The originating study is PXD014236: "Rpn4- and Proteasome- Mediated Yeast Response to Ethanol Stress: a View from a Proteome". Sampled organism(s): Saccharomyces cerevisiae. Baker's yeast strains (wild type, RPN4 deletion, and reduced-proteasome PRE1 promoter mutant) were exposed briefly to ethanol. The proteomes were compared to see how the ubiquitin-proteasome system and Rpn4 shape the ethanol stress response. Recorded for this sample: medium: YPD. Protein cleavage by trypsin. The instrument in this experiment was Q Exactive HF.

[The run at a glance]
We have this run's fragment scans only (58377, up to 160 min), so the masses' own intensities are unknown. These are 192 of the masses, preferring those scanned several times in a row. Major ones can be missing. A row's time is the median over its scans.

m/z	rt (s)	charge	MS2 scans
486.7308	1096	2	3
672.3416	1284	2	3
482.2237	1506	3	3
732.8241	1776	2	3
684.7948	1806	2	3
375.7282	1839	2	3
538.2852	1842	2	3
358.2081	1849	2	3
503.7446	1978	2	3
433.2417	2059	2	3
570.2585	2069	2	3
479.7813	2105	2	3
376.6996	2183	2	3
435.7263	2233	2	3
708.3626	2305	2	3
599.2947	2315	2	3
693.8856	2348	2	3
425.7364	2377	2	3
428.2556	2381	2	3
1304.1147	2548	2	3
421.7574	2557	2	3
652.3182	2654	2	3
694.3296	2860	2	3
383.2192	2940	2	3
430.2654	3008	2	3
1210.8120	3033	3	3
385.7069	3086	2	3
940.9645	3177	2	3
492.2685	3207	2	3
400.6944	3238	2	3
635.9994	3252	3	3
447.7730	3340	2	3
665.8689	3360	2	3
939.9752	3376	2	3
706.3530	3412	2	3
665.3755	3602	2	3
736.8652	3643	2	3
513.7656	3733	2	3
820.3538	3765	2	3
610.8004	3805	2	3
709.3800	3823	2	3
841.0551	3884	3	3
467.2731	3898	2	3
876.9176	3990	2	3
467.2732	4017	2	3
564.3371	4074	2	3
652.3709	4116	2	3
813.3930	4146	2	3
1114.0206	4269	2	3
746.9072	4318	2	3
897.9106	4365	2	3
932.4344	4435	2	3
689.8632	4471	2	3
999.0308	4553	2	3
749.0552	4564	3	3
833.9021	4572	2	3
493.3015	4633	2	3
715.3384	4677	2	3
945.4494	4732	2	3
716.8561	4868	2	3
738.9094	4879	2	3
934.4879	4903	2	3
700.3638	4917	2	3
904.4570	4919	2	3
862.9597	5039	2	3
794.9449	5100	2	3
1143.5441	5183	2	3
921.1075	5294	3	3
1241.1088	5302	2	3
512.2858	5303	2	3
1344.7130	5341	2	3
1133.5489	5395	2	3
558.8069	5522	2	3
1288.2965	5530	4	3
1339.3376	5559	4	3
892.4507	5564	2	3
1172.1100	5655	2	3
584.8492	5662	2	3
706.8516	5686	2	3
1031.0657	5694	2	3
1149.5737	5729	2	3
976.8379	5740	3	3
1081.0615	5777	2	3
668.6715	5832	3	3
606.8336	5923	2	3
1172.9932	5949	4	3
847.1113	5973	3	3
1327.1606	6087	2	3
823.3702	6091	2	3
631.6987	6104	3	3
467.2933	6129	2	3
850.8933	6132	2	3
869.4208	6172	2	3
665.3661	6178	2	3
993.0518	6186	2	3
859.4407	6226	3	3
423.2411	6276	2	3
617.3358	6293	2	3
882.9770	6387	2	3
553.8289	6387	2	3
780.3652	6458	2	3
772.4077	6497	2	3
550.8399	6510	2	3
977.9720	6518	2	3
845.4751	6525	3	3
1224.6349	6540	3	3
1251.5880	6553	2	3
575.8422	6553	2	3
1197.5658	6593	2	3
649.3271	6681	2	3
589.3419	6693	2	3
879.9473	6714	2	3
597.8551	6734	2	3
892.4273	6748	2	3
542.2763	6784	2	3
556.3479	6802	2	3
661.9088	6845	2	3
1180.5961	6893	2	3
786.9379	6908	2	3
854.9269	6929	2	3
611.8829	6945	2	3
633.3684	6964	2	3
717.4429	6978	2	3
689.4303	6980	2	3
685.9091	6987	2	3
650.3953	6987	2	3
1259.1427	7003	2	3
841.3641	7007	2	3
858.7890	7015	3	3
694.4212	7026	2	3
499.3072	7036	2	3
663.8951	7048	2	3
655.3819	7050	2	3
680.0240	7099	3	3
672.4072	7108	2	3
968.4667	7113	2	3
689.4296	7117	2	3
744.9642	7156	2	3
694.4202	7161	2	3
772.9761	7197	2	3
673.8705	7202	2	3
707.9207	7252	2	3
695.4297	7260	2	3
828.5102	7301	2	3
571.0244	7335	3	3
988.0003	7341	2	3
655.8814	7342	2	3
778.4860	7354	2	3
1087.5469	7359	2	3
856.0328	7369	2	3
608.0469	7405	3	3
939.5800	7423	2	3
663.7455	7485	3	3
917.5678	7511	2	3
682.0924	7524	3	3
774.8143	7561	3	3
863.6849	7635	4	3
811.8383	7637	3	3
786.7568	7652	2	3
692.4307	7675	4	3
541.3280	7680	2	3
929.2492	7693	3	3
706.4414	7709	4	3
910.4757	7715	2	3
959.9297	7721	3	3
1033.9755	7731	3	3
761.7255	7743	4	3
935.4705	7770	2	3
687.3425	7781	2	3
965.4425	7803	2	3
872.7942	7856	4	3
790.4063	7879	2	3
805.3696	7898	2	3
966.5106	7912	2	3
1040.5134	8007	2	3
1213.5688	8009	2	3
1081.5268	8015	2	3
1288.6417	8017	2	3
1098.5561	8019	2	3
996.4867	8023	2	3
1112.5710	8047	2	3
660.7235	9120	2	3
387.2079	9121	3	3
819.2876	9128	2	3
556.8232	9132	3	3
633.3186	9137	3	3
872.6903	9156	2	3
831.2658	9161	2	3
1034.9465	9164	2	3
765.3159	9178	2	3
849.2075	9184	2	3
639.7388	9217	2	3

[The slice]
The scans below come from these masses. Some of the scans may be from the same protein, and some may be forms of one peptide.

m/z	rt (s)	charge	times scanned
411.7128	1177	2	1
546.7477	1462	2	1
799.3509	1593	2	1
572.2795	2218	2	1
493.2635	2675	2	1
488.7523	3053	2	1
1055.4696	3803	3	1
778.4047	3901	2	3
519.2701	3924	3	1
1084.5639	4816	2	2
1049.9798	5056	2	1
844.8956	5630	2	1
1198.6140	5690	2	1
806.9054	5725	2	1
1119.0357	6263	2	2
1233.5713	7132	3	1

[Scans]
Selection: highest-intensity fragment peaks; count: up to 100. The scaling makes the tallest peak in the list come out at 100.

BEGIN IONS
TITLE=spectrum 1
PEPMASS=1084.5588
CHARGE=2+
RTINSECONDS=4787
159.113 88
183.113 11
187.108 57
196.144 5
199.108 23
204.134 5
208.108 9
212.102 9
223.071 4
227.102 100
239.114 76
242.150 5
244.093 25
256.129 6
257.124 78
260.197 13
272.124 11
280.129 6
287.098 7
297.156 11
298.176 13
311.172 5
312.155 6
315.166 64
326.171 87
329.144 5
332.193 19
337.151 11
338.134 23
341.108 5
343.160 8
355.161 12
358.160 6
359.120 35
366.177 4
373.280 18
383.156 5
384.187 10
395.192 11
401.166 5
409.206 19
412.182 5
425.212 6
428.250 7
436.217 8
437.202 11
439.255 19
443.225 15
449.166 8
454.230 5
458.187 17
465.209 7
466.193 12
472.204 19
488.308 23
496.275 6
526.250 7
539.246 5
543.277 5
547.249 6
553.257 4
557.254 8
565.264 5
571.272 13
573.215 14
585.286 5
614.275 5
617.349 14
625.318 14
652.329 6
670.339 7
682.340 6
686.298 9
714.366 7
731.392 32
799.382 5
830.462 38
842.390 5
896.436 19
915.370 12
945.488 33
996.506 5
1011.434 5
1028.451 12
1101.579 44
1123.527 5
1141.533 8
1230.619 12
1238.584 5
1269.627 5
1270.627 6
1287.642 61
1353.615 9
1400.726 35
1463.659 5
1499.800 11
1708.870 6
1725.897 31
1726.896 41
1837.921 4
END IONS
Best candidate: SVQQPEVLGEGVDVNEDLIK
Conf.: firm, 99%
Runners-up: -
From: Ubiquitin-activating enzyme E1 1 (UBA1, P22515)
Peak identities:
a2	159.11
internal PEV	326.17
b3	315.17
y12	1287.64
b2	187.11
y10	1101.58
y16 isotope	1726.90
y7	830.46
internal NED	359.12
y13	1400.73
y8	945.49
y6	731.39
y16	1725.90
internal GEG	244.09
y4	488.31
internal NEDL	472.20
internal PEVL	439.26
y3	373.28
internal DVNE	458.19
b4	443.23
internal PEVLGE	625.32
y5	617.35
y2	260.20
internal QPE	355.16
y11	1230.62
b3-H2O	297.16
internal QPE-H2O	337.15
internal GVD	272.12
y14	1499.80
internal VNE	343.16
y6-NH3	714.37
y16-NH3	1708.87
internal PEVLG	496.28
internal EDL	358.16
y12-NH3	1270.63
b4-H2O	425.21
internal DVN	329.14
y12-H2O	1269.63
internal NED-H2O	341.11
internal QPEV	454.23
internal EGVD	401.17

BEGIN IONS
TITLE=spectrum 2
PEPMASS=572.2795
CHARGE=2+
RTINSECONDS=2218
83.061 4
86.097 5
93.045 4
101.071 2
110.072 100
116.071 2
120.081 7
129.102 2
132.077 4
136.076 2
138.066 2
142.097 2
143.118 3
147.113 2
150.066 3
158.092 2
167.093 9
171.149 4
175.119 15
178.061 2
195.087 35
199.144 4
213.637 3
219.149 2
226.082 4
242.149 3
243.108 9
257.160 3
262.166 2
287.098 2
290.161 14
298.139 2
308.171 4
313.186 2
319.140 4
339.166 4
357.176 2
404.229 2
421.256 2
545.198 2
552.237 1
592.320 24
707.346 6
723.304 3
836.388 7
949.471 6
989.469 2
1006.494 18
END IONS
Best candidate: HGLEDGNFVR
Conf.: firm, 99%
Runners-up: -
From: Ubiquitin-activating enzyme E1 1 (UBA1, P22515)
Peak identities:
imm. H	110.07
b2	195.09
y5	592.32
y9	1006.49
y1	175.12
b3-H2O	290.16
a2	167.09
imm. F	120.08
y7	836.39
y6	707.35
y8	949.47
imm. L/I	86.10
internal GNF	319.14
b3	308.17
y2-NH3	257.16
b7	723.30
y9-NH3	989.47
internal DGN	287.10
y1-NH3	158.09
y3	421.26
y3-NH3	404.23
b5	552.24

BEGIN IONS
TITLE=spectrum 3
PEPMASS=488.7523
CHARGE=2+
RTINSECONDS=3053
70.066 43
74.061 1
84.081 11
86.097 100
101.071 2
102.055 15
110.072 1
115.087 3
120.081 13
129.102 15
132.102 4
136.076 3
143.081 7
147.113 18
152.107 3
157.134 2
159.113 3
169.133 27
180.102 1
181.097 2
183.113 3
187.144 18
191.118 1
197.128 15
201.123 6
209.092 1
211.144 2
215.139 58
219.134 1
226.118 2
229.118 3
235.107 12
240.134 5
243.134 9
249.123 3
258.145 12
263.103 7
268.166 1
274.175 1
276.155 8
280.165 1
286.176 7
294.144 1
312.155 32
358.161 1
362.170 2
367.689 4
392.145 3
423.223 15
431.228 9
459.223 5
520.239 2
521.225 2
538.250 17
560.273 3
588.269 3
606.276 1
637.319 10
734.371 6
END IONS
Best candidate: LEPVDFEK
Conf.: firm, 99%
Runners-up: -
From: Ubiquitin-activating enzyme E1 1 (UBA1, P22515)
Peak identities:
imm. L/I	86.10
a2	215.14
imm. P	70.07
internal PVD	312.16
internal PV-CO	169.13
y1	147.11
y4	538.25
imm. E	102.06
y1-H2O	129.10
internal PV	197.13
y3	423.22
imm. F	120.08
y2-H2O	258.15
internal DF-CO	235.11
imm. K-NH3	84.08
y5	637.32
b2	243.13
y2	276.16
internal DF	263.10
y6	734.37
internal PVDF	459.22
y6++	367.69
internal PVDFE	588.27
internal DFE	392.15
internal VDF	362.17
y4-NH3	521.23
y4-H2O	520.24

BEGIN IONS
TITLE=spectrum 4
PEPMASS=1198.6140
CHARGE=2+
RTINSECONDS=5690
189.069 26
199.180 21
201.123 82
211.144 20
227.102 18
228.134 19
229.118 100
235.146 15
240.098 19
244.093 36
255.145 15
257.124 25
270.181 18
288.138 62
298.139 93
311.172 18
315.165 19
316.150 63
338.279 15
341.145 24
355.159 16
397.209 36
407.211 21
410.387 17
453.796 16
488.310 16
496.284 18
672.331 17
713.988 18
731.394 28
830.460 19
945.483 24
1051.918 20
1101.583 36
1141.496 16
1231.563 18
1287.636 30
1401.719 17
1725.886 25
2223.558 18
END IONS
Relative to scan 1, this peptide measures about 228.11 Da heavier. Shared peaks include that scan's y4, y6, y7, y8, y10, y12 and y16.
Best candidate: DLSVQQPEVLGEGVDVNEDLIK
Conf.: good, 90%
Runners-up: -
From: Ubiquitin-activating enzyme E1 1 (UBA1, P22515)
Peak identities:
b2	229.12
b3-H2O	298.14
a2	201.12
b3	316.15
b4-H2O	397.21
y10	1101.58
internal NE	244.09
y12	1287.64
y6	731.39
internal QQ	257.12
y16	1725.89
y8	945.48
internal SVQ	315.17
y7	830.46
internal VQ	228.13
internal PE	227.10
internal VLG	270.18
y4	488.31
internal QPE	355.16

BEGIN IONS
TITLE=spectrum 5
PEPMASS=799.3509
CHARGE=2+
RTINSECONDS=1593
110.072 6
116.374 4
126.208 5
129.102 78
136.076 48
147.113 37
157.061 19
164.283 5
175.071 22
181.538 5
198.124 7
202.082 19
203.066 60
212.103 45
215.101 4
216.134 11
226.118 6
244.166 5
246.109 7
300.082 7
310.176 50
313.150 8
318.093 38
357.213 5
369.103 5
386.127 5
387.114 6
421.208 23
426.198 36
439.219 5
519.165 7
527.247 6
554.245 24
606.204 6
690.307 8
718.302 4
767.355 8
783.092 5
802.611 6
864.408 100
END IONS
Best candidate: SDDSNSKPNVDEYK
Conf.: firm, 99%
Runners-up: -
From: Ubiquitin-activating enzyme E1 1 (UBA1, P22515)
Peak identities:
y7	864.41
y1-H2O	129.10
b2	203.07
y2	310.18
imm. Y	136.08
internal PN	212.10
b3	318.09
y1	147.11
internal PNVD	426.20
y4	554.25
y3-H2O	421.21
a2	175.07
internal SN	202.08
internal SK	216.13
y6	767.36
b5	519.17
internal SK-H2O	198.12
b3-H2O	300.08
b6	606.20
b4-H2O	387.11
y3	439.22
internal PNVDEY	718.30
internal VD	215.10

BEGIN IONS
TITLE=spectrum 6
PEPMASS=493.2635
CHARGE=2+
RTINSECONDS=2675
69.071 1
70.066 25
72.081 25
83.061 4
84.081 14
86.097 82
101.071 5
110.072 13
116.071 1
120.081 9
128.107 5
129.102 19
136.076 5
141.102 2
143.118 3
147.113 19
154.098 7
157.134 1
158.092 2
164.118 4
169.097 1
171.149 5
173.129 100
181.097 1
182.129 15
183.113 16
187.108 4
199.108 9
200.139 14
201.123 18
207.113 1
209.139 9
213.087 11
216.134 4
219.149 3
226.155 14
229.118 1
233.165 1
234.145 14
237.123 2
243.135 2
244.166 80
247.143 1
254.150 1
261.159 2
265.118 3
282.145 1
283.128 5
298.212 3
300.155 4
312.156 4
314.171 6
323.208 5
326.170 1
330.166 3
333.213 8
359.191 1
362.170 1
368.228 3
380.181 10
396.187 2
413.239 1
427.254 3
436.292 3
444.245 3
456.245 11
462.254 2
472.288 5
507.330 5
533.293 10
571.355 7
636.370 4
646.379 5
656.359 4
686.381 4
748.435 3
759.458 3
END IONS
Best candidate: SLESLPDPK
Conf.: firm, 99%
Runners-up: -
From: Ubiquitin-activating enzyme E1 1 (UBA1, P22515)
Peak identities:
a2	173.13
imm. L/I	86.10
y2	244.17
imm. P	70.07
y1-H2O	129.10
y1	147.11
b2	201.12
b2-H2O	183.11
y2-H2O	226.16
imm. K-NH3	84.08
internal PD	213.09
y4	456.25
b3-H2O	312.16
y6	656.36
b3	330.17
internal LE	243.14
internal LPD	326.17
y3	359.19

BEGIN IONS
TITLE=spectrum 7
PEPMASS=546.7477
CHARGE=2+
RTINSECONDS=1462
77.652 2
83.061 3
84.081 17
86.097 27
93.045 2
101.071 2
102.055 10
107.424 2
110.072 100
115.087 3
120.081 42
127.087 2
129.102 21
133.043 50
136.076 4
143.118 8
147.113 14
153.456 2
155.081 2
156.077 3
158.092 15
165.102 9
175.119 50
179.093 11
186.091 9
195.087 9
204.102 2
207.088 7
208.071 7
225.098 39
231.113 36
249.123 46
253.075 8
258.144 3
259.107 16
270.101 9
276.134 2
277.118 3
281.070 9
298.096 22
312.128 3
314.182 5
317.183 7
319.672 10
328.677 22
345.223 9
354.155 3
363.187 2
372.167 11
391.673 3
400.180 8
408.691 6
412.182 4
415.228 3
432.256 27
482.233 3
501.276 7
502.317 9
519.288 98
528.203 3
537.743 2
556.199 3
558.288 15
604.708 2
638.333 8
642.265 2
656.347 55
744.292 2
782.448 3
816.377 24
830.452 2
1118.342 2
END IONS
Best candidate: EFC(+57.02)HSSGIR
Conf.: firm, 99%
Runners-up: -
From: Ubiquitin-activating enzyme E1 1 (UBA1, P22515)
Peak identities:
imm. H	110.07
y5	519.29
y6	656.35
imm. C(cam)	133.04
y1	175.12
a2	249.12
imm. F	120.08
internal HS	225.10
imm. L/I	86.10
y4	432.26
y7	816.38
y6++	328.68
internal C(+57.02)H	298.10
b2-H2O	259.11
y1-NH3	158.09
y6-H2O++	319.67
a1	102.06
y3	345.22
internal C(+57.02)H-CO	270.10
y6-H2O	638.33
y7-NH3++	400.18
y5-H2O	501.28
internal HS-H2O	207.09
y7++	408.69
b4-H2O	556.20
b2	277.12
y4-NH3	415.23
internal HSS	312.13
internal SGI	258.14
p-H2O++	537.74

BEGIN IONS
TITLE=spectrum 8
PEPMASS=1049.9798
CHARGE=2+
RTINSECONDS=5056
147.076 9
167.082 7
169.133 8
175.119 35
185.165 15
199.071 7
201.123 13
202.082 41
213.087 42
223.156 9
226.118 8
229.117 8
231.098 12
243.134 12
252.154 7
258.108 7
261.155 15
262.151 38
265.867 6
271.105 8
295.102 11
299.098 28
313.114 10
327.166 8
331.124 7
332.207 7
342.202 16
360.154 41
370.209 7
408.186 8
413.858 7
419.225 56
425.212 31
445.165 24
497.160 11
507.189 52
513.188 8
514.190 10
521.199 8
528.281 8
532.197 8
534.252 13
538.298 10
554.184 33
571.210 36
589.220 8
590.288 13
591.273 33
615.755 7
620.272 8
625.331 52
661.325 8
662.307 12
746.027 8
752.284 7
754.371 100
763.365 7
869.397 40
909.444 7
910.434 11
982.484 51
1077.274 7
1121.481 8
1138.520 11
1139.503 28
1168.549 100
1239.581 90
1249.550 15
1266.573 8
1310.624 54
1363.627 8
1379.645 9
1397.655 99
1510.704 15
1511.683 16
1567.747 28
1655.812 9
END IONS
Best candidate: (+42.01)-SSNNSGLSAAGEIDESLYSR
Conf.: firm, 99%
Runners-up: -
From: Ubiquitin-activating enzyme E1 1 (UBA1, P22515)
Peak identities:
y10	1168.55
y6	754.37
y13	1397.66
y11	1239.58
y12	1310.62
y5	625.33
y8	982.48
internal SN	202.08
y7	869.40
y2	262.15
b6-H2O	571.21
y1	175.12
y3	425.21
y15	1567.75
b4	445.17
internal LS	201.12
internal EI	243.13
b5-H2O	514.19
b3-H2O	313.11
y4	538.30
y13-H2O	1379.65
y3-NH3	408.19
b5	532.20
internal ID	229.12
b6	589.22
internal AGE	258.11
b2-H2O	199.07
b3	331.12

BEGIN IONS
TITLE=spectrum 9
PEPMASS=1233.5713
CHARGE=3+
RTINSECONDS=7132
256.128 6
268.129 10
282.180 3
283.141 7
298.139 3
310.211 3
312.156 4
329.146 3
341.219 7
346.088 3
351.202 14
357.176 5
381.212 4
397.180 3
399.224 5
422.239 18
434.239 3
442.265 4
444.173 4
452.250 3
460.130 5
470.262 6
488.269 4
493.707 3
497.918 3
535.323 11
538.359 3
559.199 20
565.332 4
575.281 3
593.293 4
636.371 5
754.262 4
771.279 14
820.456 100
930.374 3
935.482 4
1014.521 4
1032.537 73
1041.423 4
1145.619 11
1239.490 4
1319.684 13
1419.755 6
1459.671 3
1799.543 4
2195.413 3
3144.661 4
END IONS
Best candidate: VNDDDPDPNANAANGSDEIDQLVSSLPDPSTLAGFK
Conf.: good, 90%
Runners-up: -
From: Ubiquitin-activating enzyme E1 1 (UBA1, P22515)
Peak identities:
y8	820.46
y10	1032.54
b5	559.20
y4	422.24
b7	771.28
y3	351.20
y13	1319.68
y11	1145.62
y5	535.32
internal PNA	283.14
internal QLV	341.22
internal IDQL	470.26
internal PSTL	399.22
internal NDDD	460.13
internal IDQ	357.18
y6	636.37
b4	444.17
y9	935.48
y10-H2O	1014.52
internal DDD	346.09
b3	329.15
internal PNAN	397.18

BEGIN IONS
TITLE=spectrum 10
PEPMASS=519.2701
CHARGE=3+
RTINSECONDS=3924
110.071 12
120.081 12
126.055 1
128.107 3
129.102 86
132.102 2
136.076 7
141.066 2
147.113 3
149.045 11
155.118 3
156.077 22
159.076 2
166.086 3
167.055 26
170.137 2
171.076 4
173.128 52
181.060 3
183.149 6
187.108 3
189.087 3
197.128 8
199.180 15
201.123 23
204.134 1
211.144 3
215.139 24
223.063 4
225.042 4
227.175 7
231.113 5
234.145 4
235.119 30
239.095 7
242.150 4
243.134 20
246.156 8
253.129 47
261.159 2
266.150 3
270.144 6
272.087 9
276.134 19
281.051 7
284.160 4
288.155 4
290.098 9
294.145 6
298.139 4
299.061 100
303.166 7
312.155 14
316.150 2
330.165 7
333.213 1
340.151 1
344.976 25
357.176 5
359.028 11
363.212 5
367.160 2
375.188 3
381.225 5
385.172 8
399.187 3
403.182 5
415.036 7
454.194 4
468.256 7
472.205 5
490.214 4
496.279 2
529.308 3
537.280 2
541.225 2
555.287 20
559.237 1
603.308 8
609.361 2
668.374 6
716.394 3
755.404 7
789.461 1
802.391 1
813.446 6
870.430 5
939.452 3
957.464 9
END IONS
Best candidate: GVLESISDSLSSKPH
Conf.: firm, 99%
Runners-up: -
From: Ubiquitin-activating enzyme E1 1 (UBA1, P22515)
Peak identities:
a2	129.10
y2	253.13
y2-H2O	235.12
y1	156.08
y5	555.29
internal LES-H2O	312.16
imm. H	110.07
internal SDS-H2O	272.09
y9	957.46
internal SDS	290.10
y7	755.40
internal SSK	303.17
internal LES	330.17
y4	468.26
internal SIS-H2O	270.14
y6	668.37
internal SISD	403.18
y8	870.43
y3-H2O	363.21
y3	381.23
internal ISD-H2O	298.14
internal SIS	288.16
internal SLSS	375.19
y9-H2O	939.45
internal ISD	316.15
y5-H2O	537.28

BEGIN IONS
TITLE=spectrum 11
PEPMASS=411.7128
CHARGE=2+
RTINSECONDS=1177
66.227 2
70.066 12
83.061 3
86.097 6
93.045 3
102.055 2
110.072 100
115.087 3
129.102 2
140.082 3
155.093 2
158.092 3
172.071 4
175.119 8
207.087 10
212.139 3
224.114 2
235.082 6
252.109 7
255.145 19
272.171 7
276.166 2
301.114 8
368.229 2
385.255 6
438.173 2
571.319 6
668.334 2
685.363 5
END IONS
Best candidate: HNGELPR
Conf.: firm, 99%
Runners-up: -
From: Ubiquitin-activating enzyme E1 1 (UBA1, P22515)
Peak identities:
imm. H	110.07
y2-NH3	255.15
imm. P	70.07
internal NGE	301.11
y1	175.12
y2	272.17
b2	252.11
b2-NH3	235.08
y3	385.26
imm. L/I	86.10
y5	571.32
y6	685.36
internal NG	172.07
y1-NH3	158.09
imm. E	102.06
b4	438.17
a2	224.11
y3-NH3	368.23
y6-NH3	668.33

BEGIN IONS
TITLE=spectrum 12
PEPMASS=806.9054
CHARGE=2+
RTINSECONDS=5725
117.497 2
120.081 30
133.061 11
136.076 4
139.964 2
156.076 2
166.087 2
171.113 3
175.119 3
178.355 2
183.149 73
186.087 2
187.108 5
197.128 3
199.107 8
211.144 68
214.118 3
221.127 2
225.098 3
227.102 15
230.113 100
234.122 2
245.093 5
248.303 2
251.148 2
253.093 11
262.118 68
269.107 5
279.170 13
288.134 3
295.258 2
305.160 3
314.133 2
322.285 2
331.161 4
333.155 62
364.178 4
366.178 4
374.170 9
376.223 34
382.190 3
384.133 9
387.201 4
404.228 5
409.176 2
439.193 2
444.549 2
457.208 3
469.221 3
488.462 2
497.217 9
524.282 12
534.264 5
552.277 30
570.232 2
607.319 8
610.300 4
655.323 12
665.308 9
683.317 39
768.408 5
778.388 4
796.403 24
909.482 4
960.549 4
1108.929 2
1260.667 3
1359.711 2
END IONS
Best candidate: SVIDHMIIPEFTPN
Conf.: firm, 99%
Runners-up: -
From: Ubiquitin-activating enzyme E1 1 (UBA1, P22515)
Peak identities:
y2	230.11
b6	683.32
b5	552.28
imm. F	120.08
b7	796.40
a5	524.28
a6	655.32
y1	133.06
internal DHM	384.13
internal IDHM	497.22
internal PEF	374.17
b6-H2O	665.31
a7	768.41
b2	187.11
b5-H2O	534.26
b8	909.48
y3	331.16
internal IDH	366.18
b7-H2O	778.39
internal HMI	382.19
y3-NH3	314.13

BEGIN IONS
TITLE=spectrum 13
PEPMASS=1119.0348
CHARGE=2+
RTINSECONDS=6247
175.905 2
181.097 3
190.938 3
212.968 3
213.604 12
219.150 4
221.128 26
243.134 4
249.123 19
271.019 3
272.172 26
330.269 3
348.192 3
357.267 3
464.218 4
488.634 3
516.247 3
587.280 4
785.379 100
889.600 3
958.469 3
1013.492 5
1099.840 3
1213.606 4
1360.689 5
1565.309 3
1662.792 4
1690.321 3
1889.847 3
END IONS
Best candidate: TFVDLGDEFTVLDPTGEEPR
Conf.: good, 90%
Runners-up: -
From: Ubiquitin-activating enzyme E1 1 (UBA1, P22515)
Peak identities:
y7	785.38
a2	221.13
y2	272.17
b2	249.12
y9	1013.49
y5	587.28
y11	1213.61
b3	348.19

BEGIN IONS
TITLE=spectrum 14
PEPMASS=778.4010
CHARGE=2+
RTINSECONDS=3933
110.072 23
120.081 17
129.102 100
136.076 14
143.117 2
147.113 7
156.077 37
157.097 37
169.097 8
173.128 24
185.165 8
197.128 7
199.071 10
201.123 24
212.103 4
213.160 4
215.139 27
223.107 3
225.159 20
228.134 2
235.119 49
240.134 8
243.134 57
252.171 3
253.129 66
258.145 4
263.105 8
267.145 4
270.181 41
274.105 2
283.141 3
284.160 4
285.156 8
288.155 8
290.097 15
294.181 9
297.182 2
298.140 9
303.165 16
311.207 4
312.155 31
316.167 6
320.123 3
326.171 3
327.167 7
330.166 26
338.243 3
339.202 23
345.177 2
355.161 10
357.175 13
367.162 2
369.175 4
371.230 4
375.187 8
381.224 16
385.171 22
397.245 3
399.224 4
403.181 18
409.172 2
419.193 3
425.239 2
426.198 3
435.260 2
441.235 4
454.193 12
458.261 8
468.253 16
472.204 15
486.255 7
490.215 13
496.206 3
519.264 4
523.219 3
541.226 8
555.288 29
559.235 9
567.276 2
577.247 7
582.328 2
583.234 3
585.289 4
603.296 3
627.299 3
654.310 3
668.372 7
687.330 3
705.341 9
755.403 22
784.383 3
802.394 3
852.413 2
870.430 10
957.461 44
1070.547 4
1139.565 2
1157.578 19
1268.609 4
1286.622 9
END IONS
Same neutral mass as scan 10, at another charge and at about the same time. The peaks in common include that scan's y2, y3, y4, y5, y6, y7, y8 and y9.
Best candidate: GVLESISDSLSSKPH
Conf.: firm, 99%
Runners-up: -
From: Ubiquitin-activating enzyme E1 1 (UBA1, P22515)
Peak identities:
a2	129.10
y2	253.13
internal LE	243.13
y2-H2O	235.12
y9	957.46
b3	270.18
b2	157.10
y1	156.08
internal LES-H2O	312.16
y5	555.29
internal LE-CO	215.14
internal LES	330.17
internal SI-CO	173.13
internal SI	201.12
imm. H	110.07
y7	755.40
y11	1157.58
internal SISD	403.18
internal SSK	303.17
y3	381.22
y4	468.25
internal SDS	290.10
y8	870.43
y12	1286.62
internal SIS	288.16
internal SLSS	375.19
a5	458.26
internal SSK-H2O	285.16
internal VL-CO	185.17
y6	668.37
b5	486.26
internal VL	213.16
y10	1070.55
y12-H2O	1268.61
a4	371.23
b4	399.22
b3-H2O	252.17
y11-H2O	1139.57
y8-H2O	852.41

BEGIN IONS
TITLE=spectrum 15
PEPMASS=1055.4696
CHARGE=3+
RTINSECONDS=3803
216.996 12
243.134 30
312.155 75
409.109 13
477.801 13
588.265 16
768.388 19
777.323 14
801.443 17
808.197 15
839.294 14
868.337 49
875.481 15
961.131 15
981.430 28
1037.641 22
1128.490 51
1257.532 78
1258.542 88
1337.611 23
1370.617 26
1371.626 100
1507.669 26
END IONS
Best candidate: LEPVDFEKDDDTNHHIEFITAC(+57.02)SNC(+57.02)R with an M+2 precursor
Conf.: good, 90%
Runners-up: -
From: Ubiquitin-activating enzyme E1 1 (UBA1, P22515)
Peak identities:
y11 isotope	1371.63
y10 isotope	1258.54
y10	1257.53
internal PVD	312.16
y9	1128.49
y7	868.34
b2	243.13
y8	981.43
y11	1370.62
y12	1507.67
internal PVDFE	588.27

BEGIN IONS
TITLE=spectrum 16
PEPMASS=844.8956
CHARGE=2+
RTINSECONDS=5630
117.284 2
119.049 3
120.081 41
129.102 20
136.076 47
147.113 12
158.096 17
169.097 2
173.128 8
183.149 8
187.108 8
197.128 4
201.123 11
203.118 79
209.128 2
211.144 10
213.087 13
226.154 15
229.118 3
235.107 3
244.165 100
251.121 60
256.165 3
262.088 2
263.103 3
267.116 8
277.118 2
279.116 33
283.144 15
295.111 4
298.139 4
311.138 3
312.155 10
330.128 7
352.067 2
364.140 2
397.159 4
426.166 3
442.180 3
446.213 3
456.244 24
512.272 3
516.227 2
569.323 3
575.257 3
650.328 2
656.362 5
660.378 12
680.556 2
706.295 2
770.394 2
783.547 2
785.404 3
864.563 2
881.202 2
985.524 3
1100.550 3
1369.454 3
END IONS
Compared with scan 6, the neutral mass is about 703.26 Da heavier. Recurring here: that scan's y1, y2, y4 and y6.
Best candidate: FMYFDSLESLPDPK
Conf.: firm, 99%
Runners-up: -
From: Ubiquitin-activating enzyme E1 1 (UBA1, P22515)
Peak identities:
y2	244.17
a2	251.12
imm. Y	136.08
imm. F	120.08
b2	279.12
y4	456.24
y1-H2O	129.10
y2-H2O	226.15
internal YF-CO	283.14
internal PD	213.09
y1	147.11
internal SL	201.12
internal LP	211.14
internal SL-CO	173.13
internal LP-CO	183.15
internal MY-CO	267.12
y6	656.36
internal MY	295.11
b3	442.18
internal YF	311.14
internal FD-CO	235.11
y10	1100.55
internal YFD	426.17
y5	569.32
y9	985.52
y7	785.40
internal FD	263.10

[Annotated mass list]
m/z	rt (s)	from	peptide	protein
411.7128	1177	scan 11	HNGELPR	UBA1
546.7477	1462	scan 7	EFC(+57.02)HSSGIR	UBA1
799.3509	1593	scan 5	SDDSNSKPNVDEYK	UBA1
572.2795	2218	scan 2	HGLEDGNFVR	UBA1
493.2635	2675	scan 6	SLESLPDPK	UBA1
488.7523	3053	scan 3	LEPVDFEK	UBA1
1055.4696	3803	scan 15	LEPVDFEKDDDTNHHIEFITAC(+57.02)SNC(+57.02)R with an M+2 precursor	UBA1
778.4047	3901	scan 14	GVLESISDSLSSKPH	UBA1
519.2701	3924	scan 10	GVLESISDSLSSKPH	UBA1
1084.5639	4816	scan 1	SVQQPEVLGEGVDVNEDLIK	UBA1
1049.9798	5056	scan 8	(+42.01)-SSNNSGLSAAGEIDESLYSR	UBA1
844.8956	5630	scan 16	FMYFDSLESLPDPK	UBA1
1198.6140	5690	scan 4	DLSVQQPEVLGEGVDVNEDLIK	UBA1
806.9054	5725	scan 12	SVIDHMIIPEFTPN	UBA1
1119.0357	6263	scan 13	TFVDLGDEFTVLDPTGEEPR	UBA1
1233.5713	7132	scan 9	VNDDDPDPNANAANGSDEIDQLVSSLPDPSTLAGFK	UBA1

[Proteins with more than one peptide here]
- Scans 1, 2, 3, 4, 5, 6, 7, 8, 9, 10, 11, 12, 13, 14, 15 and 16: 15 peptides of Ubiquitin-activating enzyme E1 1 (UBA1, P22515). These scans cover residues 2-21, 142-150, 163-182, 203-212, 306-312, 328-349, 388-401, 653-667, 746-773 and 780-841 of its 1024 residues.